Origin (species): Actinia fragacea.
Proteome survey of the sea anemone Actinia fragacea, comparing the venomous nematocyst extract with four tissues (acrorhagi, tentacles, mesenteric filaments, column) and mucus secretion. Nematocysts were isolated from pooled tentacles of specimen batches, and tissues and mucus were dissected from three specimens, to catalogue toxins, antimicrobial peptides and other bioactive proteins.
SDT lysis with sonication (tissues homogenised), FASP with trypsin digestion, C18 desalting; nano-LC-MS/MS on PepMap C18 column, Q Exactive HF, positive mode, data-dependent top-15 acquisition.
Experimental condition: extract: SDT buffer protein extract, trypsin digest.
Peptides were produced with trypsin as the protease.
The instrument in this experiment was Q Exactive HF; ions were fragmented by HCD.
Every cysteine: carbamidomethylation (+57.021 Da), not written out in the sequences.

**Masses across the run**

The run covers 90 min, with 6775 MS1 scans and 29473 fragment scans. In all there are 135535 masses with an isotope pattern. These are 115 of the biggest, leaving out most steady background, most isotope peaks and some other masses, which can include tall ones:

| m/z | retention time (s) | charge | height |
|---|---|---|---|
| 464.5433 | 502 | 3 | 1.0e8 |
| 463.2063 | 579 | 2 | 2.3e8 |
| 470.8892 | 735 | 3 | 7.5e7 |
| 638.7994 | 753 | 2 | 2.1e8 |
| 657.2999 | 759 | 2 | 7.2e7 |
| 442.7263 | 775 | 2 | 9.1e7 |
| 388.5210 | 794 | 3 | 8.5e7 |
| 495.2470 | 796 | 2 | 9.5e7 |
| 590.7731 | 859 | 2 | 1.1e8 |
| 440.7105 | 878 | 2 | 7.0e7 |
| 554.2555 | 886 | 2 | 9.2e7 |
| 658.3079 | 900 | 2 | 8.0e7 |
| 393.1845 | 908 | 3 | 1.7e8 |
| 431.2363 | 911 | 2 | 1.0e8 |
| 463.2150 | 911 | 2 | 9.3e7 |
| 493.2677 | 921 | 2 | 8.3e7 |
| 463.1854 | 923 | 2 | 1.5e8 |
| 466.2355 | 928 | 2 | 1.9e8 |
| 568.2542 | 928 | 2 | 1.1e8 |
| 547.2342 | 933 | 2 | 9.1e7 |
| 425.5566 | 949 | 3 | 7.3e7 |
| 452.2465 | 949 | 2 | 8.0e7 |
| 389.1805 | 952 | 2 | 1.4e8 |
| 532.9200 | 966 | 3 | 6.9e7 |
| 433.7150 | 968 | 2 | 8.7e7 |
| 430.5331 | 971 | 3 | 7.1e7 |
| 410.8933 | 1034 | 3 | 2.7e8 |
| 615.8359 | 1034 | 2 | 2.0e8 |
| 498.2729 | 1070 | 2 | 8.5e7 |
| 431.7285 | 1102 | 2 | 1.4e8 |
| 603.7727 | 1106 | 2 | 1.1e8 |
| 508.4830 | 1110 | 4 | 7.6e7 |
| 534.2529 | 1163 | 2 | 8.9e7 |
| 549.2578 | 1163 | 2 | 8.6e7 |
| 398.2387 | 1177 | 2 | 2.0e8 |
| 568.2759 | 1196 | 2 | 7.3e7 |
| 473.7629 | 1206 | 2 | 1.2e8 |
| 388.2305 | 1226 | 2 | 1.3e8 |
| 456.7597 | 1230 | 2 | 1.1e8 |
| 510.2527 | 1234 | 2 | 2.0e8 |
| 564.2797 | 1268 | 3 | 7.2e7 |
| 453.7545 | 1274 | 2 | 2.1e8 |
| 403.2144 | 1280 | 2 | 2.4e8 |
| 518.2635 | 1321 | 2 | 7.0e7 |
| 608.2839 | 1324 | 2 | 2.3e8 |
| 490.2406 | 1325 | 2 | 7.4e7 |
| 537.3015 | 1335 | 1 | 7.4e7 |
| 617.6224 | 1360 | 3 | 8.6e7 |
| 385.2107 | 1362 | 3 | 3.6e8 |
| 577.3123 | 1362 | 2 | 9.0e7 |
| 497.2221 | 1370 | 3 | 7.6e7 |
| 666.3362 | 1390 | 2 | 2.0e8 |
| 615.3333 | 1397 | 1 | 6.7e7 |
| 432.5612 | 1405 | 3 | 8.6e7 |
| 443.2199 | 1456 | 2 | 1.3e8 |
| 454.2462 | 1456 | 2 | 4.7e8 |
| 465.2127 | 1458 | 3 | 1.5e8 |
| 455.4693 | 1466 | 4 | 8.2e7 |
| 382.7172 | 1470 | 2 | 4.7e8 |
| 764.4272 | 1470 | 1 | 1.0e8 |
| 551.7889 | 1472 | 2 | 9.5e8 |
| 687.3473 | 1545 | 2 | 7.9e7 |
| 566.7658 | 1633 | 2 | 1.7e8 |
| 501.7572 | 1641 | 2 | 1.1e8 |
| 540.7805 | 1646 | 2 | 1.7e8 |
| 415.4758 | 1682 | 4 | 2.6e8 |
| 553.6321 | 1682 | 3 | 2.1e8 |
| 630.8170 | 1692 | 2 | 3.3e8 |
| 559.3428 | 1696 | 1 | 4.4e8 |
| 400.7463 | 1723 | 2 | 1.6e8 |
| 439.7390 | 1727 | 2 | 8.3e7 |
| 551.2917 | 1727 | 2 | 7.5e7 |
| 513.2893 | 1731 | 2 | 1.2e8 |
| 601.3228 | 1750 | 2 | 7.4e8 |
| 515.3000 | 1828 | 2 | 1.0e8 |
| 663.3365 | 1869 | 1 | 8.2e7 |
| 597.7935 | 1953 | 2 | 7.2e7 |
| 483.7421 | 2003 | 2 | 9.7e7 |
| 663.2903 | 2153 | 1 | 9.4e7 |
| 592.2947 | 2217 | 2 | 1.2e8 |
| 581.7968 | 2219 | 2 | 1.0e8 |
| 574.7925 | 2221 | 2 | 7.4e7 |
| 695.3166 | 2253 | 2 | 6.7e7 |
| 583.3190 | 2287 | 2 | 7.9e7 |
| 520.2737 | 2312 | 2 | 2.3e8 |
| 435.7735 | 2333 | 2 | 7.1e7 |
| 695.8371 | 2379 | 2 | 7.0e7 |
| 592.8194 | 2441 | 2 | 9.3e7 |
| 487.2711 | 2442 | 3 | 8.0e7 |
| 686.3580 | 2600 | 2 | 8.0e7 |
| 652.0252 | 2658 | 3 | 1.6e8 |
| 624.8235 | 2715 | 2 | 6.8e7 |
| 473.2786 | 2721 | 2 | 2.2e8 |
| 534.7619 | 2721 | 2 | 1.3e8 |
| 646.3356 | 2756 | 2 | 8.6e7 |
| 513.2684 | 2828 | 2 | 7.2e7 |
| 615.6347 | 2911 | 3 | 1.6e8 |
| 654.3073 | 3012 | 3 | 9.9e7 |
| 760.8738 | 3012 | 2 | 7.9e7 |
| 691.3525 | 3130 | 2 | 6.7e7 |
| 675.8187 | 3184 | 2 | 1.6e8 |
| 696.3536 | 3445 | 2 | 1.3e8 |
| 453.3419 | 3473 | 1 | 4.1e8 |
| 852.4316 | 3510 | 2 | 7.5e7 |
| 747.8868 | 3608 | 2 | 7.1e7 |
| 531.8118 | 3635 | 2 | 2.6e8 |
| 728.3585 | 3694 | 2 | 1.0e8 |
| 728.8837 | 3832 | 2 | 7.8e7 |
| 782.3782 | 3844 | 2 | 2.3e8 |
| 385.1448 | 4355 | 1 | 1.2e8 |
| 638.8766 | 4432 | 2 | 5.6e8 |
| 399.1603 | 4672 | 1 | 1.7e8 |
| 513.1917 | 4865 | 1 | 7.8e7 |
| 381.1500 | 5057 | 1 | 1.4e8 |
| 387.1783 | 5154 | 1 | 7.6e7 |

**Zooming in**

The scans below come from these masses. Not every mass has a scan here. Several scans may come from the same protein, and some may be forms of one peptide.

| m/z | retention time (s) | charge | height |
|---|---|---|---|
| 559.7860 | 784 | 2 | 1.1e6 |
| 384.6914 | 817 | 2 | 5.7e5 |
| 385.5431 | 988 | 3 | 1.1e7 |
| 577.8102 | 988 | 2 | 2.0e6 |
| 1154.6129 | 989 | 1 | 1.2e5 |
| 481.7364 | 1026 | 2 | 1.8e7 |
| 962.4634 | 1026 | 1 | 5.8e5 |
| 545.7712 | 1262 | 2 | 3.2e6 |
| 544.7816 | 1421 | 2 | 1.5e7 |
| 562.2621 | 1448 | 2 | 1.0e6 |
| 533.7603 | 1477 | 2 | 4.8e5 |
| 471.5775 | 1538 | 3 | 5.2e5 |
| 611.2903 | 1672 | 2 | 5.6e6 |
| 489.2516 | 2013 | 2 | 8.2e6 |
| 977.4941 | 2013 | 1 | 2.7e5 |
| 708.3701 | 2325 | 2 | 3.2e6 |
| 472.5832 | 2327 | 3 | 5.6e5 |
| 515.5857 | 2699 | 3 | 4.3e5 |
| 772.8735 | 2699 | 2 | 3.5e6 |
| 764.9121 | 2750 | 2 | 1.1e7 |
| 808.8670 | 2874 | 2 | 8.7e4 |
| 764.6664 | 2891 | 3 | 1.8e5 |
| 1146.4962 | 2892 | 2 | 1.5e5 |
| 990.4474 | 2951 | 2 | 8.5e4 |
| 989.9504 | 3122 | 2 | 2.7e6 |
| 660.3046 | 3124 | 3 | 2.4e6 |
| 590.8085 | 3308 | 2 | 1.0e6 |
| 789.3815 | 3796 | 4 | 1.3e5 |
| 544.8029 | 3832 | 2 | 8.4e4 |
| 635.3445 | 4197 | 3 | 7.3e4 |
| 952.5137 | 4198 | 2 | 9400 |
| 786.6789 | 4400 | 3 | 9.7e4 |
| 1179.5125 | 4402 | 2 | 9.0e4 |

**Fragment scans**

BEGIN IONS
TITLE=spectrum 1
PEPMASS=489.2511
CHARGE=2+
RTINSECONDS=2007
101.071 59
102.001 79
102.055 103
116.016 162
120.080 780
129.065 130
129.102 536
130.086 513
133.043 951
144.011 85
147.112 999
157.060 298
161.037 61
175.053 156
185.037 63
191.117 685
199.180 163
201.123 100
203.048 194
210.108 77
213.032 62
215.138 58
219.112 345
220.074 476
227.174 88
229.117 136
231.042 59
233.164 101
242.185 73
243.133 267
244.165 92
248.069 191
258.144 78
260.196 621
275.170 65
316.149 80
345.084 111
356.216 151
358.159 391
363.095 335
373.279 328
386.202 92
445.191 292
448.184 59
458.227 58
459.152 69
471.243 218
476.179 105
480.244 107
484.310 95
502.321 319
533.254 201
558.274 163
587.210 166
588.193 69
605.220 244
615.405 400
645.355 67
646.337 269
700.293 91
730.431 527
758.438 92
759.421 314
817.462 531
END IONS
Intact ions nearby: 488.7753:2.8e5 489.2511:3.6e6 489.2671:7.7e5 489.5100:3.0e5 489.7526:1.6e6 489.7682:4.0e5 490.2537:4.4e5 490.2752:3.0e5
Assignment: CSDLEIIK (99%)
From: Myosin heavy chain, striated muscle-like isoform X1 (LOC116299520, A0A6P8IE54, Actinia tenebrosa)
Identified fragments: 102.055 is immonium E, 129.102 is y1-18, 130.086 is y1-17, 133.043 is a1, 147.112 is y1, 199.180 is int II-28, 201.123 is int DL-28, 215.138 is int LE-28, 220.074 is a2, 227.174 is int II, 229.117 is int DL, 242.185 is y2-18, 243.133 is int LE, 248.069 is b2, 260.196 is y2, 316.149 is int SDL, 345.084 is b3-18, 356.216 is int LEI, 358.159 is int DLE, 363.095 is b3, 373.279 is y3, 445.191 is int SDLE, 448.184 is a4, 471.243 is int DLEI, 476.179 is b4, 480.244 is parent-18^2, 484.310 is y4-18, 502.321 is y4, 587.210 is b5-18, 605.220 is b5, 615.405 is y5, 700.293 is b6-18, 730.431 is y6, 817.462 is y7

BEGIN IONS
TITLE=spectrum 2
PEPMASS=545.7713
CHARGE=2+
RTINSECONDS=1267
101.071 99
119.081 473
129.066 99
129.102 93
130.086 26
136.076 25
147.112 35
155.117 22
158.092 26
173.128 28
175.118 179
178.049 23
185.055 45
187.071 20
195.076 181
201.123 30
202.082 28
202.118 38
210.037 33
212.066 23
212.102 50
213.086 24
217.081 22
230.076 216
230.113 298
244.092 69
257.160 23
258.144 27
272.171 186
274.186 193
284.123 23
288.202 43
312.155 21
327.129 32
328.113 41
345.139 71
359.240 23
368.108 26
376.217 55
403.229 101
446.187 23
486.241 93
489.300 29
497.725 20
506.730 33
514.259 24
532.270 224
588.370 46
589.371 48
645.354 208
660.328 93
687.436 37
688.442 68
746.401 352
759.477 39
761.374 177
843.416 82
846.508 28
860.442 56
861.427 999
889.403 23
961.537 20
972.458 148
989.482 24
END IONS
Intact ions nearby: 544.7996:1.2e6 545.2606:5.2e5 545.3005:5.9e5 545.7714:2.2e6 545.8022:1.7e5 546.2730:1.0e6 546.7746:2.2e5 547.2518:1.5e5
Assignment: TQDTLEEVR (99%)
From: Myosin heavy chain, striated muscle-like isoform X1 (LOC116299520, A0A6P8IE54, Actinia tenebrosa)
Identified fragments: 101.071 is immonium Q, 158.092 is y1-17, 175.118 is y1, 202.118 is a2, 212.102 is b2-18, 213.086 is b2-17, 217.081 is int DT, 230.113 is b2, 244.092 is int QD, 257.160 is y2-17, 274.186 is y2, 327.129 is b3-18, 328.113 is b3-17, 345.139 is b3, 403.229 is y3, 446.187 is b4, 486.241 is y8-18^2, 514.259 is y4-18, 532.270 is y4, 645.354 is y5, 746.401 is y6, 843.416 is y7-18, 861.427 is y7, 972.458 is y8-17, 989.482 is y8

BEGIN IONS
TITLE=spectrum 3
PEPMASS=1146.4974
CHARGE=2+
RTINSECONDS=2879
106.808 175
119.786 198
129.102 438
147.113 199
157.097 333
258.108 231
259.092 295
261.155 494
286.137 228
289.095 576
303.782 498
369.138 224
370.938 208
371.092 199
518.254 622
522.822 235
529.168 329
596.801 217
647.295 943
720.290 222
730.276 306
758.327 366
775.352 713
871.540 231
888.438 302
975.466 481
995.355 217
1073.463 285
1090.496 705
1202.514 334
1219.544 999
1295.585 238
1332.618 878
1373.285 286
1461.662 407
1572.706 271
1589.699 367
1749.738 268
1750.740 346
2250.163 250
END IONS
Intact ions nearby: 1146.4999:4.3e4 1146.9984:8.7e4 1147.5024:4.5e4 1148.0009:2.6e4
Assignment: GVEEQCQELEDSLQEEQNK (99%)
From: Myosin heavy chain, striated muscle-like isoform X1 (LOC116299520, A0A6P8IE54, Actinia tenebrosa)
Identified fragments: 129.102 is a2, 147.113 is y1, 157.097 is b2, 258.108 is int EQ, 259.092 is int EE, 261.155 is y2, 286.137 is b3, 289.095 is int QC, 518.254 is y4, 647.295 is y5, 758.327 is y6-17, 775.352 is y6, 888.438 is y7, 975.466 is y8, 1073.463 is b9, 1090.496 is y9, 1219.544 is y10, 1332.618 is y11, 1461.662 is y12, 1572.706 is y13-17, 1589.699 is y13, 1749.738 is y14, 1750.740 is y14 isotope

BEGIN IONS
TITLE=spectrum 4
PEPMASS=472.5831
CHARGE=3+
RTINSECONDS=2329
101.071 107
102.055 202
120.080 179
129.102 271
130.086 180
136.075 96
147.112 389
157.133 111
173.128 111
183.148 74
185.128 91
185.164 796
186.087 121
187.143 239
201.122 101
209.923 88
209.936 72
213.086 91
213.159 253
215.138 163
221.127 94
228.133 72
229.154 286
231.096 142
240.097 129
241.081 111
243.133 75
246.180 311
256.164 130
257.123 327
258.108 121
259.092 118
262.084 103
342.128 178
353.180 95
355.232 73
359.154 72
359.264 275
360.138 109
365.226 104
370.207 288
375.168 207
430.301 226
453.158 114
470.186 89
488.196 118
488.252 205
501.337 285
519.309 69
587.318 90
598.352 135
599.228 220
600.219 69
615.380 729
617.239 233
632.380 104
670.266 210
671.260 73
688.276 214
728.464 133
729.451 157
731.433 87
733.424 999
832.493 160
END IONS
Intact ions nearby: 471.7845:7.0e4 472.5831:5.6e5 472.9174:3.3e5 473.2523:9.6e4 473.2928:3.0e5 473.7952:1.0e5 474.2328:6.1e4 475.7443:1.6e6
Assignment: QETEEALNAALVK (99%)
From: Myosin heavy chain, striated muscle-like isoform X1 (LOC116299520, A0A6P8IE54, Actinia tenebrosa)
Identified fragments: 101.071 is a1, 102.055 is immonium E, 129.102 is y1-18, 130.086 is y1-17, 147.112 is y1, 157.133 is int AL-28, 185.128 is int AL, 185.164 is int LV-28, 186.087 is int NA, 213.086 is int ET-18, 213.159 is int LV, 228.133 is int LN, 229.154 is y2-17, 231.096 is int ET, 240.097 is b2-18, 241.081 is b2-17, 246.180 is y2, 256.164 is int AAL, 257.123 is int NAA, 258.108 is b2, 259.092 is int EE, 342.128 is b3-17, 355.232 is int AALV, 359.154 is b3, 359.264 is y3, 360.138 is int ETE, 370.207 is int ALNA, 430.301 is y4, 470.186 is b4-18, 488.196 is b4, 501.337 is y5, 598.352 is y6-17, 599.228 is b5-18, 615.380 is y6, 617.239 is b5, 670.266 is b6-18, 688.276 is b6, 728.464 is y7

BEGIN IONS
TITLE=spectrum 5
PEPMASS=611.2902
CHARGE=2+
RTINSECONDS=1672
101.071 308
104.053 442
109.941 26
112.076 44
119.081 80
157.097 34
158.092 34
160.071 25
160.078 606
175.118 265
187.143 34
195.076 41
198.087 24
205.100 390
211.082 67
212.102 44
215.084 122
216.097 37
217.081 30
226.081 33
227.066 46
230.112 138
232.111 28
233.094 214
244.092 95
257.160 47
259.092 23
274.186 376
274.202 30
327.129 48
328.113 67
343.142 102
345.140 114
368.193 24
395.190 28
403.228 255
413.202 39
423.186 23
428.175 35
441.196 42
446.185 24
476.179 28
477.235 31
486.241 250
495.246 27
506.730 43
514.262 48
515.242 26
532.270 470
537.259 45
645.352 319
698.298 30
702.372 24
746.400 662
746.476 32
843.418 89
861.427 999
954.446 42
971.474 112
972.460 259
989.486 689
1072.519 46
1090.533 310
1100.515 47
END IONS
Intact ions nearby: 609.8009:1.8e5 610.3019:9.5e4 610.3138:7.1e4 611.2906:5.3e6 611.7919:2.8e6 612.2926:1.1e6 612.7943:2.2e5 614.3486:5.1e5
Against scan 2, the neutral mass is about 131.04 Da heavier. Recurring here: that scan's y1, y2, y3, y4, y5, y6, y7 and y8. Shifted by that mass: that scan's b3 to 476.179 (b4 here).
Assignment: MTQDTLEEVR (99%)
From: Myosin heavy chain, striated muscle-like isoform X1 (LOC116299520, A0A6P8IE54, Actinia tenebrosa)
Identified fragments: 101.071 is immonium Q, 104.053 is immonium M, 158.092 is y1-17, 175.118 is y1, 205.100 is a2, 212.102 is int TQ-18, 215.084 is b2-18, 216.097 is int QD-28, 217.081 is int DT, 230.112 is int TQ, 233.094 is b2, 244.092 is int QD, 257.160 is y2-17, 259.092 is int EE, 274.186 is y2, 327.129 is int TQD-18, 343.142 is b3-18, 345.140 is int TQD, 403.228 is y3, 446.185 is int TQDT, 476.179 is b4, 486.241 is y8-18^2, 495.246 is y8^2, 514.262 is y4-18, 515.242 is y4-17, 532.270 is y4, 537.259 is y9-17^2, 645.352 is y5, 746.400 is y6, 843.418 is y7-18, 861.427 is y7, 971.474 is y8-18, 972.460 is y8-17, 989.486 is y8, 1072.519 is y9-18, 1090.533 is y9

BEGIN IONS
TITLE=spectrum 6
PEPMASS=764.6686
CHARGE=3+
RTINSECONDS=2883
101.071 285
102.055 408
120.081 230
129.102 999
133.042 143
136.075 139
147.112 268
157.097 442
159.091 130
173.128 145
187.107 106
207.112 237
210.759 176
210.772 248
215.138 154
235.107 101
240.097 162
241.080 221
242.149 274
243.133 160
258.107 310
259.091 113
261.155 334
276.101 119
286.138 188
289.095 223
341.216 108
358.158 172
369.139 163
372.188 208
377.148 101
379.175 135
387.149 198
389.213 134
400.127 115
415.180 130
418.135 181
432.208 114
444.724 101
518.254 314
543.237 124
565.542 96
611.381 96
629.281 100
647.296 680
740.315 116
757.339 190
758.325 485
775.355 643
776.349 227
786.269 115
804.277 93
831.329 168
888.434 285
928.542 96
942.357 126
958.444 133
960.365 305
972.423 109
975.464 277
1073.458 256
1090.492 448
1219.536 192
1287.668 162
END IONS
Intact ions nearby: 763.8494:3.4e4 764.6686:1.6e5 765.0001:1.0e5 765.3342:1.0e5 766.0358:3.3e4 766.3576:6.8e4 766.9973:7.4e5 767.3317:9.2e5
The same neutral mass as scan 3, at another charge and at about the same time. Recurring here: that scan's y2, y4, y5, y6, y7, y8, y9 and y10.
Assignment: GVEEQCQELEDSLQEEQNK (99%)
From: Myosin heavy chain, striated muscle-like isoform X1 (LOC116299520, A0A6P8IE54, Actinia tenebrosa)
Identified fragments: 101.071 is immonium Q, 102.055 is immonium E, 129.102 is a2, 133.042 is immonium C(cam), 147.112 is y1, 157.097 is b2, 215.138 is int EL-28, 240.097 is int EQ-18, 241.080 is int EE-18, 242.149 is int LQ, 243.133 is int EL, 258.107 is int EQ, 259.091 is int EE, 261.155 is y2, 286.138 is b3, 289.095 is int QC, 358.158 is int VEE, 369.139 is int EEQ-18, 372.188 is y3-17, 379.175 is y6-18^2, 387.149 is int EEQ, 389.213 is y3, 400.127 is int EQC-18, 415.180 is b4, 418.135 is int EQC, 444.724 is y7^2, 518.254 is y4, 543.237 is b5, 629.281 is y5-18, 647.296 is y5, 757.339 is y6-18, 758.325 is y6-17, 775.355 is y6, 831.329 is b7, 888.434 is y7, 942.357 is b8-18, 958.444 is y8-17, 960.365 is b8, 975.464 is y8, 1073.458 is b9, 1090.492 is y9, 1219.536 is y10

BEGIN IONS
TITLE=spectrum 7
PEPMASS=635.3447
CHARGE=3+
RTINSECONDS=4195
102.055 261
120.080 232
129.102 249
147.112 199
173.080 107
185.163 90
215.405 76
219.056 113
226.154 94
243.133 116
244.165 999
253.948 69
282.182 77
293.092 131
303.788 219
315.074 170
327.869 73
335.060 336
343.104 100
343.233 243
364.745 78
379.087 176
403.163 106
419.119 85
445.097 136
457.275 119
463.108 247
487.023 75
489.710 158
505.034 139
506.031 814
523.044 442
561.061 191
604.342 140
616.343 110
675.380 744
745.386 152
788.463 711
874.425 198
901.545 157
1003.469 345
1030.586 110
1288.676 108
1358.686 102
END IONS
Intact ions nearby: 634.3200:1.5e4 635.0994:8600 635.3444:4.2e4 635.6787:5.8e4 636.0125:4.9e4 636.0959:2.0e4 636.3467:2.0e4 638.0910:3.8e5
Assignment: KGTGIFAILEEECIVPK (99%)
From: Myosin heavy chain, striated muscle-like isoform X1 (LOC116299520, A0A6P8IE54, Actinia tenebrosa)
Identified fragments: 102.055 is immonium E, 120.080 is immonium F, 129.102 is y1-18, 147.112 is y1, 226.154 is y2-18, 243.133 is int LE, 244.165 is y2, 343.233 is y3, 403.163 is int ECI, 419.119 is int EEC, 457.275 is b5, 604.342 is b6, 616.343 is y5, 675.380 is b7, 745.386 is y6, 788.463 is b8, 874.425 is y7, 901.545 is b9, 1003.469 is y8, 1030.586 is b10, 1288.676 is b12

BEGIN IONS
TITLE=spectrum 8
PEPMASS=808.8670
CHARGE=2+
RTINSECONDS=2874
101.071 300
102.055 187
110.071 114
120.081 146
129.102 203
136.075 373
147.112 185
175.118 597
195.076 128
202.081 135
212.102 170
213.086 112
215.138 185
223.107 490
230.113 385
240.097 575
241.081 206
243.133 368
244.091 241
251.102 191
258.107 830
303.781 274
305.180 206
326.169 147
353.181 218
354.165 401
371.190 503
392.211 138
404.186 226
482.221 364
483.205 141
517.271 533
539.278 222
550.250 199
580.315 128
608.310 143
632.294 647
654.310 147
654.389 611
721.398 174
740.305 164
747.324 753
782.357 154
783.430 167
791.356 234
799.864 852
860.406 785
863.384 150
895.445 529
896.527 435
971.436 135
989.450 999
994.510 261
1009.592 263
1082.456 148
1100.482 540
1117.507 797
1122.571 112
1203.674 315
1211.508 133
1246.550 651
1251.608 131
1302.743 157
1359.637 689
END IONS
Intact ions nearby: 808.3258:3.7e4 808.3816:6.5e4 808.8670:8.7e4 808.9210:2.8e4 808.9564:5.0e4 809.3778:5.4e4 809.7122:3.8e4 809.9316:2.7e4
Assignment: QELEQELDDLNDR (90%)
From: Myosin heavy chain, striated muscle-like isoform X1 (LOC116299520, A0A6P8IE54, Actinia tenebrosa)
Identified fragments: 101.071 is a1, 102.055 is immonium E, 175.118 is y1, 215.138 is int EL-28, 230.113 is a2, 240.097 is b2-18, 241.081 is b2-17, 243.133 is int EL, 258.107 is b2, 353.181 is b3-18, 354.165 is b3-17, 371.190 is b3, 404.186 is y3, 482.221 is b4-18, 483.205 is b4-17, 517.271 is y4, 550.250 is y9-18^2, 632.294 is y5, 740.305 is b6-17, 747.324 is y6, 799.864 is parent-18^2, 860.406 is y7, 971.436 is y8-18, 989.450 is y8, 1082.456 is b9-18, 1117.507 is y9, 1246.550 is y10, 1359.637 is y11

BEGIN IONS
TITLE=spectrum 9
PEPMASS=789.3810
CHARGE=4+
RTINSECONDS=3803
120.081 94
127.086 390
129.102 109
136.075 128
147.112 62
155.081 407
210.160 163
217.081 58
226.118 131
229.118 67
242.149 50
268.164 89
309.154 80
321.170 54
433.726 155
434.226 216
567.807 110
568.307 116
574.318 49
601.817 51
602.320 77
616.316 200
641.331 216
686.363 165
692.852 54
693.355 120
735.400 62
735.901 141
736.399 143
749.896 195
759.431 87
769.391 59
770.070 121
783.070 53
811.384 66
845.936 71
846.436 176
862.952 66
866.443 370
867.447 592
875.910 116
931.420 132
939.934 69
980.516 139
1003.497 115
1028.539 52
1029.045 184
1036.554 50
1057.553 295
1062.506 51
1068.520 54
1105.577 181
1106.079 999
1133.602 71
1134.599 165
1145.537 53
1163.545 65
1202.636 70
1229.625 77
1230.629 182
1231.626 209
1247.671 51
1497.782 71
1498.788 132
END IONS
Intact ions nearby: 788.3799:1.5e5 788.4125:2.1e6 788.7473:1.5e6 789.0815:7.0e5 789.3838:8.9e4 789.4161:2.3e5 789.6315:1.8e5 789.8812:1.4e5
Assignment: LKNLEADYDTLQENFEEVEDGKADIQK (90%)
From: Myosin heavy chain, striated muscle-like isoform X1 (LOC116299520, A0A6P8IE54, Actinia tenebrosa)
Identified fragments: 120.081 is immonium F, 129.102 is y1-18, 136.075 is immonium Y, 147.112 is y1, 574.318 is y5, 616.316 is y11^2, 759.431 is y7, 811.384 is y14^2, 875.910 is y15^2, 931.420 is y16-17^2, 939.934 is y16^2, 1003.497 is y9, 1062.506 is b9, 1145.537 is b10-18, 1163.545 is b10, 1231.626 is y11

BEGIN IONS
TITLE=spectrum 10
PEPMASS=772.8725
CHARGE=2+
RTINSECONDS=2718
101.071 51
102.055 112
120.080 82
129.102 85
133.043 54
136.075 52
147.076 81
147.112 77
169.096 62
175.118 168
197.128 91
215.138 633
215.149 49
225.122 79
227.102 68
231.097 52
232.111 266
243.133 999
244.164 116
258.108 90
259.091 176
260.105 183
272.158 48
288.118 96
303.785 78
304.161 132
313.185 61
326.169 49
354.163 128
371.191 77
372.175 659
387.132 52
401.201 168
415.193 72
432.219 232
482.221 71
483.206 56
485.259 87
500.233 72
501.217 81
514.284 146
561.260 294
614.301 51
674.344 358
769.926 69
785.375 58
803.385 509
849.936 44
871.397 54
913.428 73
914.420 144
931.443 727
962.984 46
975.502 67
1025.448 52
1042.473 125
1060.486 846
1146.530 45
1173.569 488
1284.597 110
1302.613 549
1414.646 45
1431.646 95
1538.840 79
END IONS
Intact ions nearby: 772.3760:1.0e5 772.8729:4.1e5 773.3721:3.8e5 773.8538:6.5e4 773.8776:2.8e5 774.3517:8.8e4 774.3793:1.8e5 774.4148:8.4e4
Assignment: IEELEQELEQER (99%)
From: Myosin heavy chain, striated muscle-like isoform X1 (LOC116299520, A0A6P8IE54, Actinia tenebrosa)
Identified fragments: 101.071 is immonium Q, 102.055 is immonium E, 175.118 is y1, 215.138 is a2, 225.122 is b2-18, 231.097 is int EE-28, 243.133 is b2, 258.108 is int EQ, 259.091 is int EE, 304.161 is y2, 354.163 is b3-18, 371.191 is int LEQ, 372.175 is b3, 415.193 is y3-17, 432.219 is y3, 485.259 is b4, 500.233 is int ELEQ, 501.217 is int EELE, 561.260 is y4, 614.301 is b5, 674.344 is y5, 785.375 is y6-18, 803.385 is y6, 871.397 is b7, 913.428 is y7-18, 914.420 is y7-17, 931.443 is y7, 1042.473 is y8-18, 1060.486 is y8, 1173.569 is y9, 1284.597 is y10-18, 1302.613 is y10, 1431.646 is y11

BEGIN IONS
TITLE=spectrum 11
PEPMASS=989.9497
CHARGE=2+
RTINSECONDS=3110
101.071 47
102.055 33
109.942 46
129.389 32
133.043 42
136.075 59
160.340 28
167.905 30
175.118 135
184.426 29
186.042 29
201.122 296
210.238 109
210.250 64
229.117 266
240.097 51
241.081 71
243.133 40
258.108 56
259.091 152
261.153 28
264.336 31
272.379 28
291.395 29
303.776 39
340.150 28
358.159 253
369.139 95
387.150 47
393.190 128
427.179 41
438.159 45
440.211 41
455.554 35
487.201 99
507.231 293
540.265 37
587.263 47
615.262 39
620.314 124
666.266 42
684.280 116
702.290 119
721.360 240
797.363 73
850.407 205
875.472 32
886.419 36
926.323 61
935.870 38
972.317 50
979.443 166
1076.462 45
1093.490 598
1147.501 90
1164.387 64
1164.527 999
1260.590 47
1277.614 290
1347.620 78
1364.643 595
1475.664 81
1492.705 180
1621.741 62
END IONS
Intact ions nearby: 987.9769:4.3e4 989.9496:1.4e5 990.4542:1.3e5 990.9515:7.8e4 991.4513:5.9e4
Assignment: DLEEQSLANEETINSMR (99%)
From: Myosin heavy chain, striated muscle-like isoform X1 (LOC116299520, A0A6P8IE54, Actinia tenebrosa)
Identified fragments: 101.071 is immonium Q, 102.055 is immonium E, 175.118 is y1, 201.122 is a2, 229.117 is b2, 240.097 is int EQ-18, 241.081 is int EE-18, 243.133 is int LE, 258.108 is int EQ, 259.091 is int EE, 340.150 is b3-18, 358.159 is b3, 369.139 is int EEQ-18, 387.150 is int EEQ, 393.190 is y3, 487.201 is b4, 507.231 is y4, 587.263 is a5, 615.262 is b5, 620.314 is y5, 684.280 is b6-18, 702.290 is b6, 721.360 is y6, 797.363 is b7-18, 850.407 is y7, 886.419 is b8, 979.443 is y8, 1076.462 is y9-17, 1093.490 is y9, 1147.501 is y10-17, 1164.527 is y10, 1260.590 is y11-17, 1277.614 is y11, 1347.620 is y12-17, 1364.643 is y12, 1475.664 is y13-17, 1492.705 is y13, 1621.741 is y14

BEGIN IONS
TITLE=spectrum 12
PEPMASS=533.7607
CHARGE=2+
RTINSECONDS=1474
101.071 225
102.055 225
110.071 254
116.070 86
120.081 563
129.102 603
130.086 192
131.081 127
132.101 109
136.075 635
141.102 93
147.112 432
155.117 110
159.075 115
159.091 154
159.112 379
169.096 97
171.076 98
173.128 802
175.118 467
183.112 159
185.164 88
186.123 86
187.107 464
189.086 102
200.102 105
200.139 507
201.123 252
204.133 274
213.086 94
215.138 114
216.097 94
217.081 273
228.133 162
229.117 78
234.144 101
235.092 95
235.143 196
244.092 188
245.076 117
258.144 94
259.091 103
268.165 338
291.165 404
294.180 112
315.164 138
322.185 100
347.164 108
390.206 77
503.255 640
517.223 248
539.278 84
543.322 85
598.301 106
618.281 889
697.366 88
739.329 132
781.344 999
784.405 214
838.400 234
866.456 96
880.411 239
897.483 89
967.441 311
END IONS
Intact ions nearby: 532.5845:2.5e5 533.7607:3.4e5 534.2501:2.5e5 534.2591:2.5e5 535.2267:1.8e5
Assignment: VSVYN[Deamidated]GVGDR (99%)
From: Immunoglobulin superfamily member 10-like (LOC116289016, A0A6P8HGN9, Actinia tenebrosa)
Identified fragments: 136.075 is immonium Y, 159.112 is a2, 169.096 is b2-18, 175.118 is y1, 187.107 is b2, 268.165 is b3-18, 347.164 is y3, 503.255 is y5, 618.281 is y6, 781.344 is y7, 880.411 is y8, 967.441 is y9

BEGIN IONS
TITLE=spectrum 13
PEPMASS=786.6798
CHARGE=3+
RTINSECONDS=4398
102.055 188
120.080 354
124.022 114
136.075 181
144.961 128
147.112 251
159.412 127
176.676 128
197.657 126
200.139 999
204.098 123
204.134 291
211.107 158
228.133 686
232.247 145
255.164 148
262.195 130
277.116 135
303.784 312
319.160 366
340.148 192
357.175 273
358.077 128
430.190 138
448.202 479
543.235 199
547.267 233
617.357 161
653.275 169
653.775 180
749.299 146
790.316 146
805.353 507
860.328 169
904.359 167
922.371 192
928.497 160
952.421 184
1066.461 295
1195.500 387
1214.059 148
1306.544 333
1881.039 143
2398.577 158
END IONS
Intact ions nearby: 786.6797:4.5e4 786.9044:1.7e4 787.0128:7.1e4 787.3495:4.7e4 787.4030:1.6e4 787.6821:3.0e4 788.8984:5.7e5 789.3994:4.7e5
Assignment: NLEADYDTLQENFEEVEDGK (99%)
From: Myosin heavy chain, striated muscle-like isoform X1 (LOC116299520, A0A6P8IE54, Actinia tenebrosa)
Identified fragments: 102.055 is immonium E, 120.080 is immonium F, 136.075 is immonium Y, 147.112 is y1, 200.139 is a2, 204.134 is y2, 211.107 is b2-17, 228.133 is b2, 277.116 is int FE, 319.160 is y3, 340.148 is b3-17, 357.175 is b3, 430.190 is y4-18, 448.202 is y4, 543.235 is b5, 547.267 is y5, 653.275 is y11-18^2, 653.775 is y11-17^2, 805.353 is y7, 904.359 is b8-18, 922.371 is b8, 952.421 is y8, 1066.461 is y9, 1195.500 is y10, 1306.544 is y11-17

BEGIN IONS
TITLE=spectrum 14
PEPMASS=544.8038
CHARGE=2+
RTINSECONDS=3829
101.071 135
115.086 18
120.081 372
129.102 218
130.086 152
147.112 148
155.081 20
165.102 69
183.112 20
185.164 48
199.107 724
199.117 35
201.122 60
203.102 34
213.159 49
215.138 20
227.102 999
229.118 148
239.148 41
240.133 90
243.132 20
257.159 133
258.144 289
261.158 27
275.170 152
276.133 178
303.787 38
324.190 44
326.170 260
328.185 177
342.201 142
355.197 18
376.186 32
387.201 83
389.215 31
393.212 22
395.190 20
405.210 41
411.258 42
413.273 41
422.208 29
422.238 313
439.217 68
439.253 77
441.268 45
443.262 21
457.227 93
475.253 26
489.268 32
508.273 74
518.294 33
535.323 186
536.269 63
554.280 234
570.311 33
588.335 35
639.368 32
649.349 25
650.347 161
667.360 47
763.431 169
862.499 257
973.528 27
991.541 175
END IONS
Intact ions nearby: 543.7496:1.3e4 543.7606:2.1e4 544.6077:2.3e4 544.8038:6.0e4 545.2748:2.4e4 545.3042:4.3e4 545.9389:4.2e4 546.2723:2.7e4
Assignment: PEVLDIFQK (99%)
From: Actin-depolymerizing factor 3-like (LOC116290673, A0A6P8HLX2, Actinia tenebrosa)
Identified fragments: 101.071 is immonium Q, 120.081 is immonium F, 129.102 is y1-18, 130.086 is y1-17, 147.112 is y1, 185.164 is int VL-28, 199.107 is a2, 201.122 is int EV-28, 213.159 is int VL, 227.102 is b2, 229.118 is int EV, 257.159 is y2-18, 258.144 is y2-17, 261.158 is int IF, 275.170 is y2, 276.133 is int FQ, 324.190 is int EVL-18, 326.170 is b3, 328.185 is int VLD, 342.201 is int EVL, 376.186 is int DIF, 389.215 is int IFQ, 405.210 is y3-17, 411.258 is a4, 422.238 is y3, 439.253 is b4, 441.268 is int VLDI, 457.227 is int EVLD, 489.268 is int LDIF, 518.294 is y4-17, 535.323 is y4, 536.269 is b5-18, 554.280 is b5, 639.368 is a6, 649.349 is b6-18, 650.347 is y5, 667.360 is b6, 763.431 is y6, 862.499 is y7, 973.528 is y8-18, 991.541 is y8

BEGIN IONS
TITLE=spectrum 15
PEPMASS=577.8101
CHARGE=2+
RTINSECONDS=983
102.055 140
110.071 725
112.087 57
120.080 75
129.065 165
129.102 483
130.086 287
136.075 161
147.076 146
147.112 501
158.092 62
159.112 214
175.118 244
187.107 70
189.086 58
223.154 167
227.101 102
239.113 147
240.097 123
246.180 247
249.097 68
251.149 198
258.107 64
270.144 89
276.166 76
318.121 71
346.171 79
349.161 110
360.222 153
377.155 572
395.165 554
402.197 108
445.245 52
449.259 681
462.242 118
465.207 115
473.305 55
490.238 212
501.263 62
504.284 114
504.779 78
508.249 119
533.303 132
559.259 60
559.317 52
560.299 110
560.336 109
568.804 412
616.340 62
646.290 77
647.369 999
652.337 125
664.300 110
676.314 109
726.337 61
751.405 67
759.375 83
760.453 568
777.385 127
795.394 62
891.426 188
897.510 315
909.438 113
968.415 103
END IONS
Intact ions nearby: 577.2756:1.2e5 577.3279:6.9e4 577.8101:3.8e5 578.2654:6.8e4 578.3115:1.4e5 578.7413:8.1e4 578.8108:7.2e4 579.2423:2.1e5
Assignment: EQHISSLNVK (99%)
From: Myosin heavy chain, striated muscle-like isoform X1 (LOC116299520, A0A6P8IE54, Actinia tenebrosa)
Identified fragments: 102.055 is a1, 110.071 is immonium H, 129.102 is y1-18, 130.086 is y1-17, 147.112 is y1, 223.154 is int HI-28, 240.097 is b2-18, 246.180 is y2, 251.149 is int HI, 258.107 is b2, 360.222 is y3, 377.155 is b3-18, 395.165 is b3, 402.197 is int SSLN, 449.259 is y8^2, 473.305 is y4, 490.238 is b4-18, 504.284 is y9-18^2, 504.779 is y9-17^2, 508.249 is b4, 560.336 is y5, 568.804 is parent-18^2, 647.369 is y6, 664.300 is b6-18, 760.453 is y7, 777.385 is b7-18, 795.394 is b7, 891.426 is b8-18, 897.510 is y8, 909.438 is b8

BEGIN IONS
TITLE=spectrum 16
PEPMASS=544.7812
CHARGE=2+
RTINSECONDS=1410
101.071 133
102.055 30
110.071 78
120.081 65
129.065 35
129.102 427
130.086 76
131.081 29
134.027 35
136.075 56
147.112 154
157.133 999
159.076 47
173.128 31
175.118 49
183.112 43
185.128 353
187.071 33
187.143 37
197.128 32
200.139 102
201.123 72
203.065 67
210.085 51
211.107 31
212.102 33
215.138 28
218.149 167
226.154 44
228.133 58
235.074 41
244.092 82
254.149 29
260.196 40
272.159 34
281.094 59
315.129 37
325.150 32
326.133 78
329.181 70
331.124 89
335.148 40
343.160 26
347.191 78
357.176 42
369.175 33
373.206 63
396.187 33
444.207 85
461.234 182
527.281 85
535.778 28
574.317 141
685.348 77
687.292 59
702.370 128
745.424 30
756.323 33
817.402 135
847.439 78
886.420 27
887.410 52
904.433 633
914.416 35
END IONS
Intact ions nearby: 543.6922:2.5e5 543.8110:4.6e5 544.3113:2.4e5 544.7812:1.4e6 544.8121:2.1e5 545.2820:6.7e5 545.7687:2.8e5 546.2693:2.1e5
Assignment: unknown

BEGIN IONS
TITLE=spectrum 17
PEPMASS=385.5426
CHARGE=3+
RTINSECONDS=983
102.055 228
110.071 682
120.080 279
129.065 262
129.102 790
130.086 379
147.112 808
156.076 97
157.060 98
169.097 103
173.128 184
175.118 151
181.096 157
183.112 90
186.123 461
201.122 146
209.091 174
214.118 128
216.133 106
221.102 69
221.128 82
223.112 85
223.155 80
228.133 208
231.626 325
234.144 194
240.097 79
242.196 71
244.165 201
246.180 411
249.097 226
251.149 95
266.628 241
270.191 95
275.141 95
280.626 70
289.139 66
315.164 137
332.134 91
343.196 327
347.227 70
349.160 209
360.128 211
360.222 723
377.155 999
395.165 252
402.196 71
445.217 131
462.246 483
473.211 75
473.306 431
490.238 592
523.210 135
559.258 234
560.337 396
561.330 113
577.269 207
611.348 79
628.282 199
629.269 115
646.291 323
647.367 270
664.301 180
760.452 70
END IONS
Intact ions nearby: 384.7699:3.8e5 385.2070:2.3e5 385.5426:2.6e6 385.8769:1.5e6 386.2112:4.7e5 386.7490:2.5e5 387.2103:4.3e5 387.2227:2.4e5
Same neutral mass as scan 15, in a different charge state and at about the same time. Recurring here: scan 15's b3, y1, y2, y3, y4, y5, y6 and y7.
Assignment: EQHISSLNVK (99%)
From: Myosin heavy chain, striated muscle-like isoform X1 (LOC116299520, A0A6P8IE54, Actinia tenebrosa)
Identified fragments: 102.055 is a1, 110.071 is immonium H, 129.102 is y1-18, 130.086 is y1-17, 147.112 is y1, 173.128 is int IS-28, 183.112 is int IS-18, 186.123 is int NV-28, 201.122 is int IS, 214.118 is int NV, 223.155 is int HI-28, 228.133 is int LN, 240.097 is b2-18, 246.180 is y2, 251.149 is int HI, 289.139 is b5-18^2, 315.164 is int SLN, 343.196 is y3-17, 360.222 is y3, 377.155 is b3-18, 395.165 is b3, 402.196 is int SSLN, 473.306 is y4, 490.238 is b4-18, 560.337 is y5, 577.269 is b5-18, 647.367 is y6, 664.301 is b6-18, 760.452 is y7

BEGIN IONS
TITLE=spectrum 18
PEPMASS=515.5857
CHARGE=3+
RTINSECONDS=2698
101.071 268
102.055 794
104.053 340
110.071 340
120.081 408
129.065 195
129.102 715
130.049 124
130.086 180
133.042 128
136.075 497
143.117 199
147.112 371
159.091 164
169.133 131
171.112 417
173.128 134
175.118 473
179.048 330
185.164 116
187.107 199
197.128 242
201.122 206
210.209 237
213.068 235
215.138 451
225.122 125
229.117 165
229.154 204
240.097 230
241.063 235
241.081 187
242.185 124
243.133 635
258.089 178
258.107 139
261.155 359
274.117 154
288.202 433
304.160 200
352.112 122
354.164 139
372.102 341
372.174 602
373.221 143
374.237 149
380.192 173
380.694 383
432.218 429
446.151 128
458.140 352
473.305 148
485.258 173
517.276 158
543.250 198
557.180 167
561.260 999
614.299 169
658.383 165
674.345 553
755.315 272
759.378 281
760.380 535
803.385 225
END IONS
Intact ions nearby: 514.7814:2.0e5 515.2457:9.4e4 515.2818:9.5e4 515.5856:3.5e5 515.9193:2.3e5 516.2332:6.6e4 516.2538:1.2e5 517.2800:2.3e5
The same neutral mass as scan 10, at another charge and at about the same time. Recurring here: scan 10's b4, b5, y1, y2, y3, y4, y5 and y6.
Assignment: IEELEQELEQER (99%)
From: Myosin heavy chain, striated muscle-like isoform X1 (LOC116299520, A0A6P8IE54, Actinia tenebrosa)
Identified fragments: 101.071 is immonium Q, 102.055 is immonium E, 175.118 is y1, 215.138 is a2, 225.122 is b2-18, 243.133 is b2, 304.160 is y2, 354.164 is b3-18, 372.174 is b3, 432.218 is y3, 485.258 is b4, 543.250 is y4-18, 561.260 is y4, 614.299 is b5, 674.345 is y5, 803.385 is y6

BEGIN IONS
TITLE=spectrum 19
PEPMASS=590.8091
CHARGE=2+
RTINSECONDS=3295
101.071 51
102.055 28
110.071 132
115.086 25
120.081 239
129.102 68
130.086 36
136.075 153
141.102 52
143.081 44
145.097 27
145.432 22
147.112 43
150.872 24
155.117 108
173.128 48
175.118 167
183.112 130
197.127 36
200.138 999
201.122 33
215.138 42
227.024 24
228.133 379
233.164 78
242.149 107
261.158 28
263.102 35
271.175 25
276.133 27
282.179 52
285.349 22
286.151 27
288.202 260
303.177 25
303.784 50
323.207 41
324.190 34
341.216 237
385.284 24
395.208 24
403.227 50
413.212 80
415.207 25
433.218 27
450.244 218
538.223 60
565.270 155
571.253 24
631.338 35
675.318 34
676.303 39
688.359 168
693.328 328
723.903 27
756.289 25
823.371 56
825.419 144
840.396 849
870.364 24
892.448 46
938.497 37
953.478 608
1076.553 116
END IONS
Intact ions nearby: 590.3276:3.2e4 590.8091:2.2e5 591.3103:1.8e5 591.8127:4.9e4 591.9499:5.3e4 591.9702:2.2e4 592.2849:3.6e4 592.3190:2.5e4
Assignment: NLLFQDFQR (99%)
From: Myosin heavy chain, striated muscle-like isoform X1 (LOC116299520, A0A6P8IE54, Actinia tenebrosa)
Identified fragments: 101.071 is immonium Q, 120.081 is immonium F, 175.118 is y1, 200.138 is a2, 228.133 is b2, 233.164 is int LF-28, 261.158 is int LF, 263.102 is int DF, 276.133 is int FQ, 286.151 is y2-17, 303.177 is y2, 323.207 is b3-18, 324.190 is b3-17, 341.216 is b3, 433.218 is y3-17, 450.244 is y3, 565.270 is y4, 675.318 is y5-18, 676.303 is y5-17, 693.328 is y5, 823.371 is y6-17, 840.396 is y6, 953.478 is y7

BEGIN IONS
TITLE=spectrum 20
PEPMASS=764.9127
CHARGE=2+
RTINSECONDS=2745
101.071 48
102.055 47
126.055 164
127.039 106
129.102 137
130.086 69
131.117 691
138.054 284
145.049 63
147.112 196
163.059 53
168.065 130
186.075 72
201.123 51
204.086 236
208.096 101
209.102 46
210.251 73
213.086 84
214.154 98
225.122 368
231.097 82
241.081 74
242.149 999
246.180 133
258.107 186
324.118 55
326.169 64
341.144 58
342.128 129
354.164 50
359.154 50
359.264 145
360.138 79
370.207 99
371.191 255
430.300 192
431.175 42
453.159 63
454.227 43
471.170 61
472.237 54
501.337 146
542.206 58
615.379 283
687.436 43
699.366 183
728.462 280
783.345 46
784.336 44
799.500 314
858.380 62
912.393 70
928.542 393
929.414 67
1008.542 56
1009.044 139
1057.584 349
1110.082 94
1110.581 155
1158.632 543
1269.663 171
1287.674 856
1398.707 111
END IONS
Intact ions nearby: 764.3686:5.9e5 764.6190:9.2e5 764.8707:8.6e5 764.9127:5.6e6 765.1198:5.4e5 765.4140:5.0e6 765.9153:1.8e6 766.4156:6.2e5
Against scan 4, the neutral mass is about 113.08 Da heavier. The peaks in common include that scan's y1, y2, y3, y4, y5, y6 and y7. Shifted by that mass: scan 4's b2 to 371.191 (b3 here), b3 to 472.237 (b4 here).
Assignment: LQETEEALNAALVK (99%)
From: Myosin heavy chain, striated muscle-like isoform X1 (LOC116299520, A0A6P8IE54, Actinia tenebrosa)
Identified fragments: 101.071 is immonium Q, 102.055 is immonium E, 129.102 is y1-18, 130.086 is y1-17, 147.112 is y1, 213.086 is int ET-18, 214.154 is a2, 225.122 is b2-17, 231.097 is int ET, 242.149 is b2, 246.180 is y2, 258.107 is int QE, 341.144 is int QET-18, 342.128 is int ETE-18, 354.164 is b3-17, 359.154 is int QET, 359.264 is y3, 360.138 is int ETE, 370.207 is int ALNA, 371.191 is b3, 430.300 is y4, 431.175 is int TEEA, 454.227 is b4-18, 472.237 is b4, 501.337 is y5, 615.379 is y6, 699.366 is y13-18^2, 728.462 is y7, 783.345 is b7-18, 784.336 is b7-17, 799.500 is y8, 928.542 is y9, 1057.584 is y10, 1158.632 is y11, 1269.663 is y12-18, 1287.674 is y12, 1398.707 is y13-17

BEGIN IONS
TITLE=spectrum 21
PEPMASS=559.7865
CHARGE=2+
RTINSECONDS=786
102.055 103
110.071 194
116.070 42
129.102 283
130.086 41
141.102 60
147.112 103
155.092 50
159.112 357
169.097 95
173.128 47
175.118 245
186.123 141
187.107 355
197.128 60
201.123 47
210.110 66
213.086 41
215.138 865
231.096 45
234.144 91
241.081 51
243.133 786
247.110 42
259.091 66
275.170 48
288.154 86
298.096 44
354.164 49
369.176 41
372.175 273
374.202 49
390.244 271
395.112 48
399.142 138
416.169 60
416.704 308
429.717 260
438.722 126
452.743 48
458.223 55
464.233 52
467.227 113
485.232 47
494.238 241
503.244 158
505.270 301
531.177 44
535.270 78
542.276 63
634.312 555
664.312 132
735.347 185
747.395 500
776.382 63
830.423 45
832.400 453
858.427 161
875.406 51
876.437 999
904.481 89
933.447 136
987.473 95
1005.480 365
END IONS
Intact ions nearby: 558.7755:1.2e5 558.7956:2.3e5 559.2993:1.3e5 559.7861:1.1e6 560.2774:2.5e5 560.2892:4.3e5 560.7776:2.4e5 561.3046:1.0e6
Assignment: LEELEDSKR (98%)
From: Myosin heavy chain, striated muscle-like isoform X1 (LOC116299520, A0A6P8IE54, Actinia tenebrosa)
Identified fragments: 102.055 is immonium E, 175.118 is y1, 215.138 is a2, 231.096 is int EE-28, 241.081 is int EE-18, 243.133 is b2, 259.091 is int EE, 354.164 is b3-18, 372.175 is b3, 374.202 is y6^2, 390.244 is y3, 429.717 is y7-18^2, 438.722 is y7^2, 494.238 is y8-18^2, 503.244 is y8^2, 505.270 is y4, 634.312 is y5, 747.395 is y6, 858.427 is y7-18, 876.437 is y7, 987.473 is y8-18, 1005.480 is y8

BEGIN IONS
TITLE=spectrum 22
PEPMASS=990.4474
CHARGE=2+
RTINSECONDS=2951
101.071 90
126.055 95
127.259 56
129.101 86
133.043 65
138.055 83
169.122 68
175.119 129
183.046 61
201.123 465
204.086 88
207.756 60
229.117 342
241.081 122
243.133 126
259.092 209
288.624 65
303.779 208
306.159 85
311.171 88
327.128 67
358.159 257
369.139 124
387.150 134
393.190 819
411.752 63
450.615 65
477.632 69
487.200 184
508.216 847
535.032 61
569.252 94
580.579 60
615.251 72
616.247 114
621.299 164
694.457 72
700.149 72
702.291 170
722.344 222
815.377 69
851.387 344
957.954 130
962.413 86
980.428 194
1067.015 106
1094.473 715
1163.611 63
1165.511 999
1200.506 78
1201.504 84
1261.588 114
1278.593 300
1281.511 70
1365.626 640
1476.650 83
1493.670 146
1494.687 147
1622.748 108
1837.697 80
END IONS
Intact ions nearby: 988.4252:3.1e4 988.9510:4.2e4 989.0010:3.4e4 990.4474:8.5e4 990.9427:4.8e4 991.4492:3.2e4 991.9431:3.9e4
Relative to scan 11, the neutral mass is about 1.00 Da heavier. Recurring here: that scan's b2, b3, b4, b6, y1 and y3. Shifted by that mass: scan 11's y4 to 508.216, y5 to 621.299, y6 to 722.344, y7 to 851.387, y8 to 980.428.
Assignment: DLEEQSLANEETIN[Deamidated]SMR (99%)
From: Myosin heavy chain, striated muscle-like isoform X1 (LOC116299520, A0A6P8IE54, Actinia tenebrosa)
Identified fragments: 101.071 is immonium Q, 175.119 is y1, 201.123 is a2, 229.117 is b2, 241.081 is int EE-18, 243.133 is int LE, 259.092 is int EE, 306.159 is y2, 358.159 is b3, 369.139 is int EEQ-18, 387.150 is int EEQ, 393.190 is y3, 487.200 is b4, 508.216 is y4, 621.299 is y5, 702.291 is b6, 722.344 is y6, 815.377 is b7, 851.387 is y7, 962.413 is y8-18, 980.428 is y8, 1094.473 is y9, 1165.511 is y10, 1278.593 is y11, 1365.626 is y12, 1476.650 is y13-17, 1493.670 is y13

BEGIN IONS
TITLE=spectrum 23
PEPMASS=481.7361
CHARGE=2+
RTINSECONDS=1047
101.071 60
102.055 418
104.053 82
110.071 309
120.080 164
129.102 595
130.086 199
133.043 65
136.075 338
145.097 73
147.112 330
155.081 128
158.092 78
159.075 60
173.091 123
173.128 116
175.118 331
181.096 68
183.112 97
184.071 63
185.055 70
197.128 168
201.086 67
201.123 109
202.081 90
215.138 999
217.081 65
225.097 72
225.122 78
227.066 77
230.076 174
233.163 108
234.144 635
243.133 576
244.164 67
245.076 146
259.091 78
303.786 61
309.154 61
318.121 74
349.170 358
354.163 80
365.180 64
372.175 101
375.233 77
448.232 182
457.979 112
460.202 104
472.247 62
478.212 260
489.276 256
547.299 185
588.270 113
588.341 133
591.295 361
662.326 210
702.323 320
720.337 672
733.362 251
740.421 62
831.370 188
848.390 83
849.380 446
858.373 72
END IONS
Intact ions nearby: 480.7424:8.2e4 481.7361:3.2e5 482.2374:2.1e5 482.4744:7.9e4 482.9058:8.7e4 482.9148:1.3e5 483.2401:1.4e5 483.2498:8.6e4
Compared with scan 21, this peptide measures about 156.10 Da lighter. Shared peaks include scan 21's b2 and b3. Moved by the same mass: that scan's y3 to 234.144 (y2 here), y4 to 349.170 (y3 here), y5 to 478.212 (y4 here), y6 to 591.295 (y5 here), y7 to 720.337 (y6 here).
Assignment: LEELEDSK (99%)
From: Myosin heavy chain, striated muscle-like isoform X1 (LOC116299520, A0A6P8IE54, Actinia tenebrosa)
Identified fragments: 102.055 is immonium E, 129.102 is y1-18, 130.086 is y1-17, 147.112 is y1, 215.138 is a2, 217.081 is int ED-28, 225.122 is b2-18, 227.066 is int ED-18, 234.144 is y2, 243.133 is b2, 245.076 is int ED, 259.091 is int EE, 349.170 is y3, 354.163 is b3-18, 372.175 is b3, 460.202 is y4-18, 478.212 is y4, 591.295 is y5, 702.323 is y6-18, 720.337 is y6, 831.370 is y7-18, 849.380 is y7

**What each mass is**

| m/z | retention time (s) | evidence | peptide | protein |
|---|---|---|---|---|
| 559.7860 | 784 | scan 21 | LEELEDSKR | Myosin heavy chain, striated muscle-like isoform X1 (A0A6P8IE54) |
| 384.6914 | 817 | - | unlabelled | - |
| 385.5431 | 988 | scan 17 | EQHISSLNVK | Myosin heavy chain, striated muscle-like isoform X1 (A0A6P8IE54) |
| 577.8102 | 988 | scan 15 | EQHISSLNVK | Myosin heavy chain, striated muscle-like isoform X1 (A0A6P8IE54) |
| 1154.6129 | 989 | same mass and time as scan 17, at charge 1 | EQHISSLNVK | Myosin heavy chain, striated muscle-like isoform X1 (A0A6P8IE54) |
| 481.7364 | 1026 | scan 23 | LEELEDSK | Myosin heavy chain, striated muscle-like isoform X1 (A0A6P8IE54) |
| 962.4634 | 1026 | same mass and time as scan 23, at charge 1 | LEELEDSK | Myosin heavy chain, striated muscle-like isoform X1 (A0A6P8IE54) |
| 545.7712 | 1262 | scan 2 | TQDTLEEVR | Myosin heavy chain, striated muscle-like isoform X1 (A0A6P8IE54) |
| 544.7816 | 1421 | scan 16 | unlabelled | - |
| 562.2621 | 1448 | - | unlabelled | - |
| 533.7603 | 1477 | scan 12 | VSVYN[Deamidated]GVGDR | Immunoglobulin superfamily member 10-like (A0A6P8HGN9) |
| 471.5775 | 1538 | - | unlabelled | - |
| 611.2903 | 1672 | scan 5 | MTQDTLEEVR | Myosin heavy chain, striated muscle-like isoform X1 (A0A6P8IE54) |
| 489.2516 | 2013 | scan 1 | CSDLEIIK | Myosin heavy chain, striated muscle-like isoform X1 (A0A6P8IE54) |
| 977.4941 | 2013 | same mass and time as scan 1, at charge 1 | CSDLEIIK | Myosin heavy chain, striated muscle-like isoform X1 (A0A6P8IE54) |
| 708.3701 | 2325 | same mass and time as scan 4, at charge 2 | QETEEALNAALVK | Myosin heavy chain, striated muscle-like isoform X1 (A0A6P8IE54) |
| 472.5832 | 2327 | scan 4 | QETEEALNAALVK | Myosin heavy chain, striated muscle-like isoform X1 (A0A6P8IE54) |
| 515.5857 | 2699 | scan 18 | IEELEQELEQER | Myosin heavy chain, striated muscle-like isoform X1 (A0A6P8IE54) |
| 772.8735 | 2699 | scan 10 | IEELEQELEQER | Myosin heavy chain, striated muscle-like isoform X1 (A0A6P8IE54) |
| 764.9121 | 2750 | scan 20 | LQETEEALNAALVK | Myosin heavy chain, striated muscle-like isoform X1 (A0A6P8IE54) |
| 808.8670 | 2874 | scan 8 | QELEQELDDLNDR | Myosin heavy chain, striated muscle-like isoform X1 (A0A6P8IE54) |
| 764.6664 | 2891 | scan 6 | GVEEQCQELEDSLQEEQNK | Myosin heavy chain, striated muscle-like isoform X1 (A0A6P8IE54) |
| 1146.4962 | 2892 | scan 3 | GVEEQCQELEDSLQEEQNK | Myosin heavy chain, striated muscle-like isoform X1 (A0A6P8IE54) |
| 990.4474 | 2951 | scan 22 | DLEEQSLANEETIN[Deamidated]SMR | Myosin heavy chain, striated muscle-like isoform X1 (A0A6P8IE54) |
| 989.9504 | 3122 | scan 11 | DLEEQSLANEETINSMR | Myosin heavy chain, striated muscle-like isoform X1 (A0A6P8IE54) |
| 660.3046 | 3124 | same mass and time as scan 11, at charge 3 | DLEEQSLANEETINSMR | Myosin heavy chain, striated muscle-like isoform X1 (A0A6P8IE54) |
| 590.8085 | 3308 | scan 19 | NLLFQDFQR | Myosin heavy chain, striated muscle-like isoform X1 (A0A6P8IE54) |
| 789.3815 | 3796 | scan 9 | LKNLEADYDTLQENFEEVEDGKADIQK | Myosin heavy chain, striated muscle-like isoform X1 (A0A6P8IE54) |
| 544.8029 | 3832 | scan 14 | PEVLDIFQK | Actin-depolymerizing factor 3-like (A0A6P8HLX2) |
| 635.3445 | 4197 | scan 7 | KGTGIFAILEEECIVPK | Myosin heavy chain, striated muscle-like isoform X1 (A0A6P8IE54) |
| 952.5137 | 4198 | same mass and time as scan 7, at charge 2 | KGTGIFAILEEECIVPK | Myosin heavy chain, striated muscle-like isoform X1 (A0A6P8IE54) |
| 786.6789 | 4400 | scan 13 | NLEADYDTLQENFEEVEDGK | Myosin heavy chain, striated muscle-like isoform X1 (A0A6P8IE54) |
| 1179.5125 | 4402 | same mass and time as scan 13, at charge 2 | NLEADYDTLQENFEEVEDGK | Myosin heavy chain, striated muscle-like isoform X1 (A0A6P8IE54) |

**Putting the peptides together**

- Scans 1, 2, 3, 4, 5, 6, 7, 8, 9, 10, 11, 13, 15, 17, 18, 19, 20, 21, 22 and 23: 16 peptides of Myosin heavy chain, striated muscle-like isoform X1 (LOC116299520, A0A6P8IE54, Actinia tenebrosa). These scans cover residues 524-540, 875-883, 988-1006, 1051-1060, 1074-1083, 1105-1116, 1127-1139, 1167-1183, 1260-1267, 1323-1349, 1373-1381 and 1387-1400 of its 1948 residues.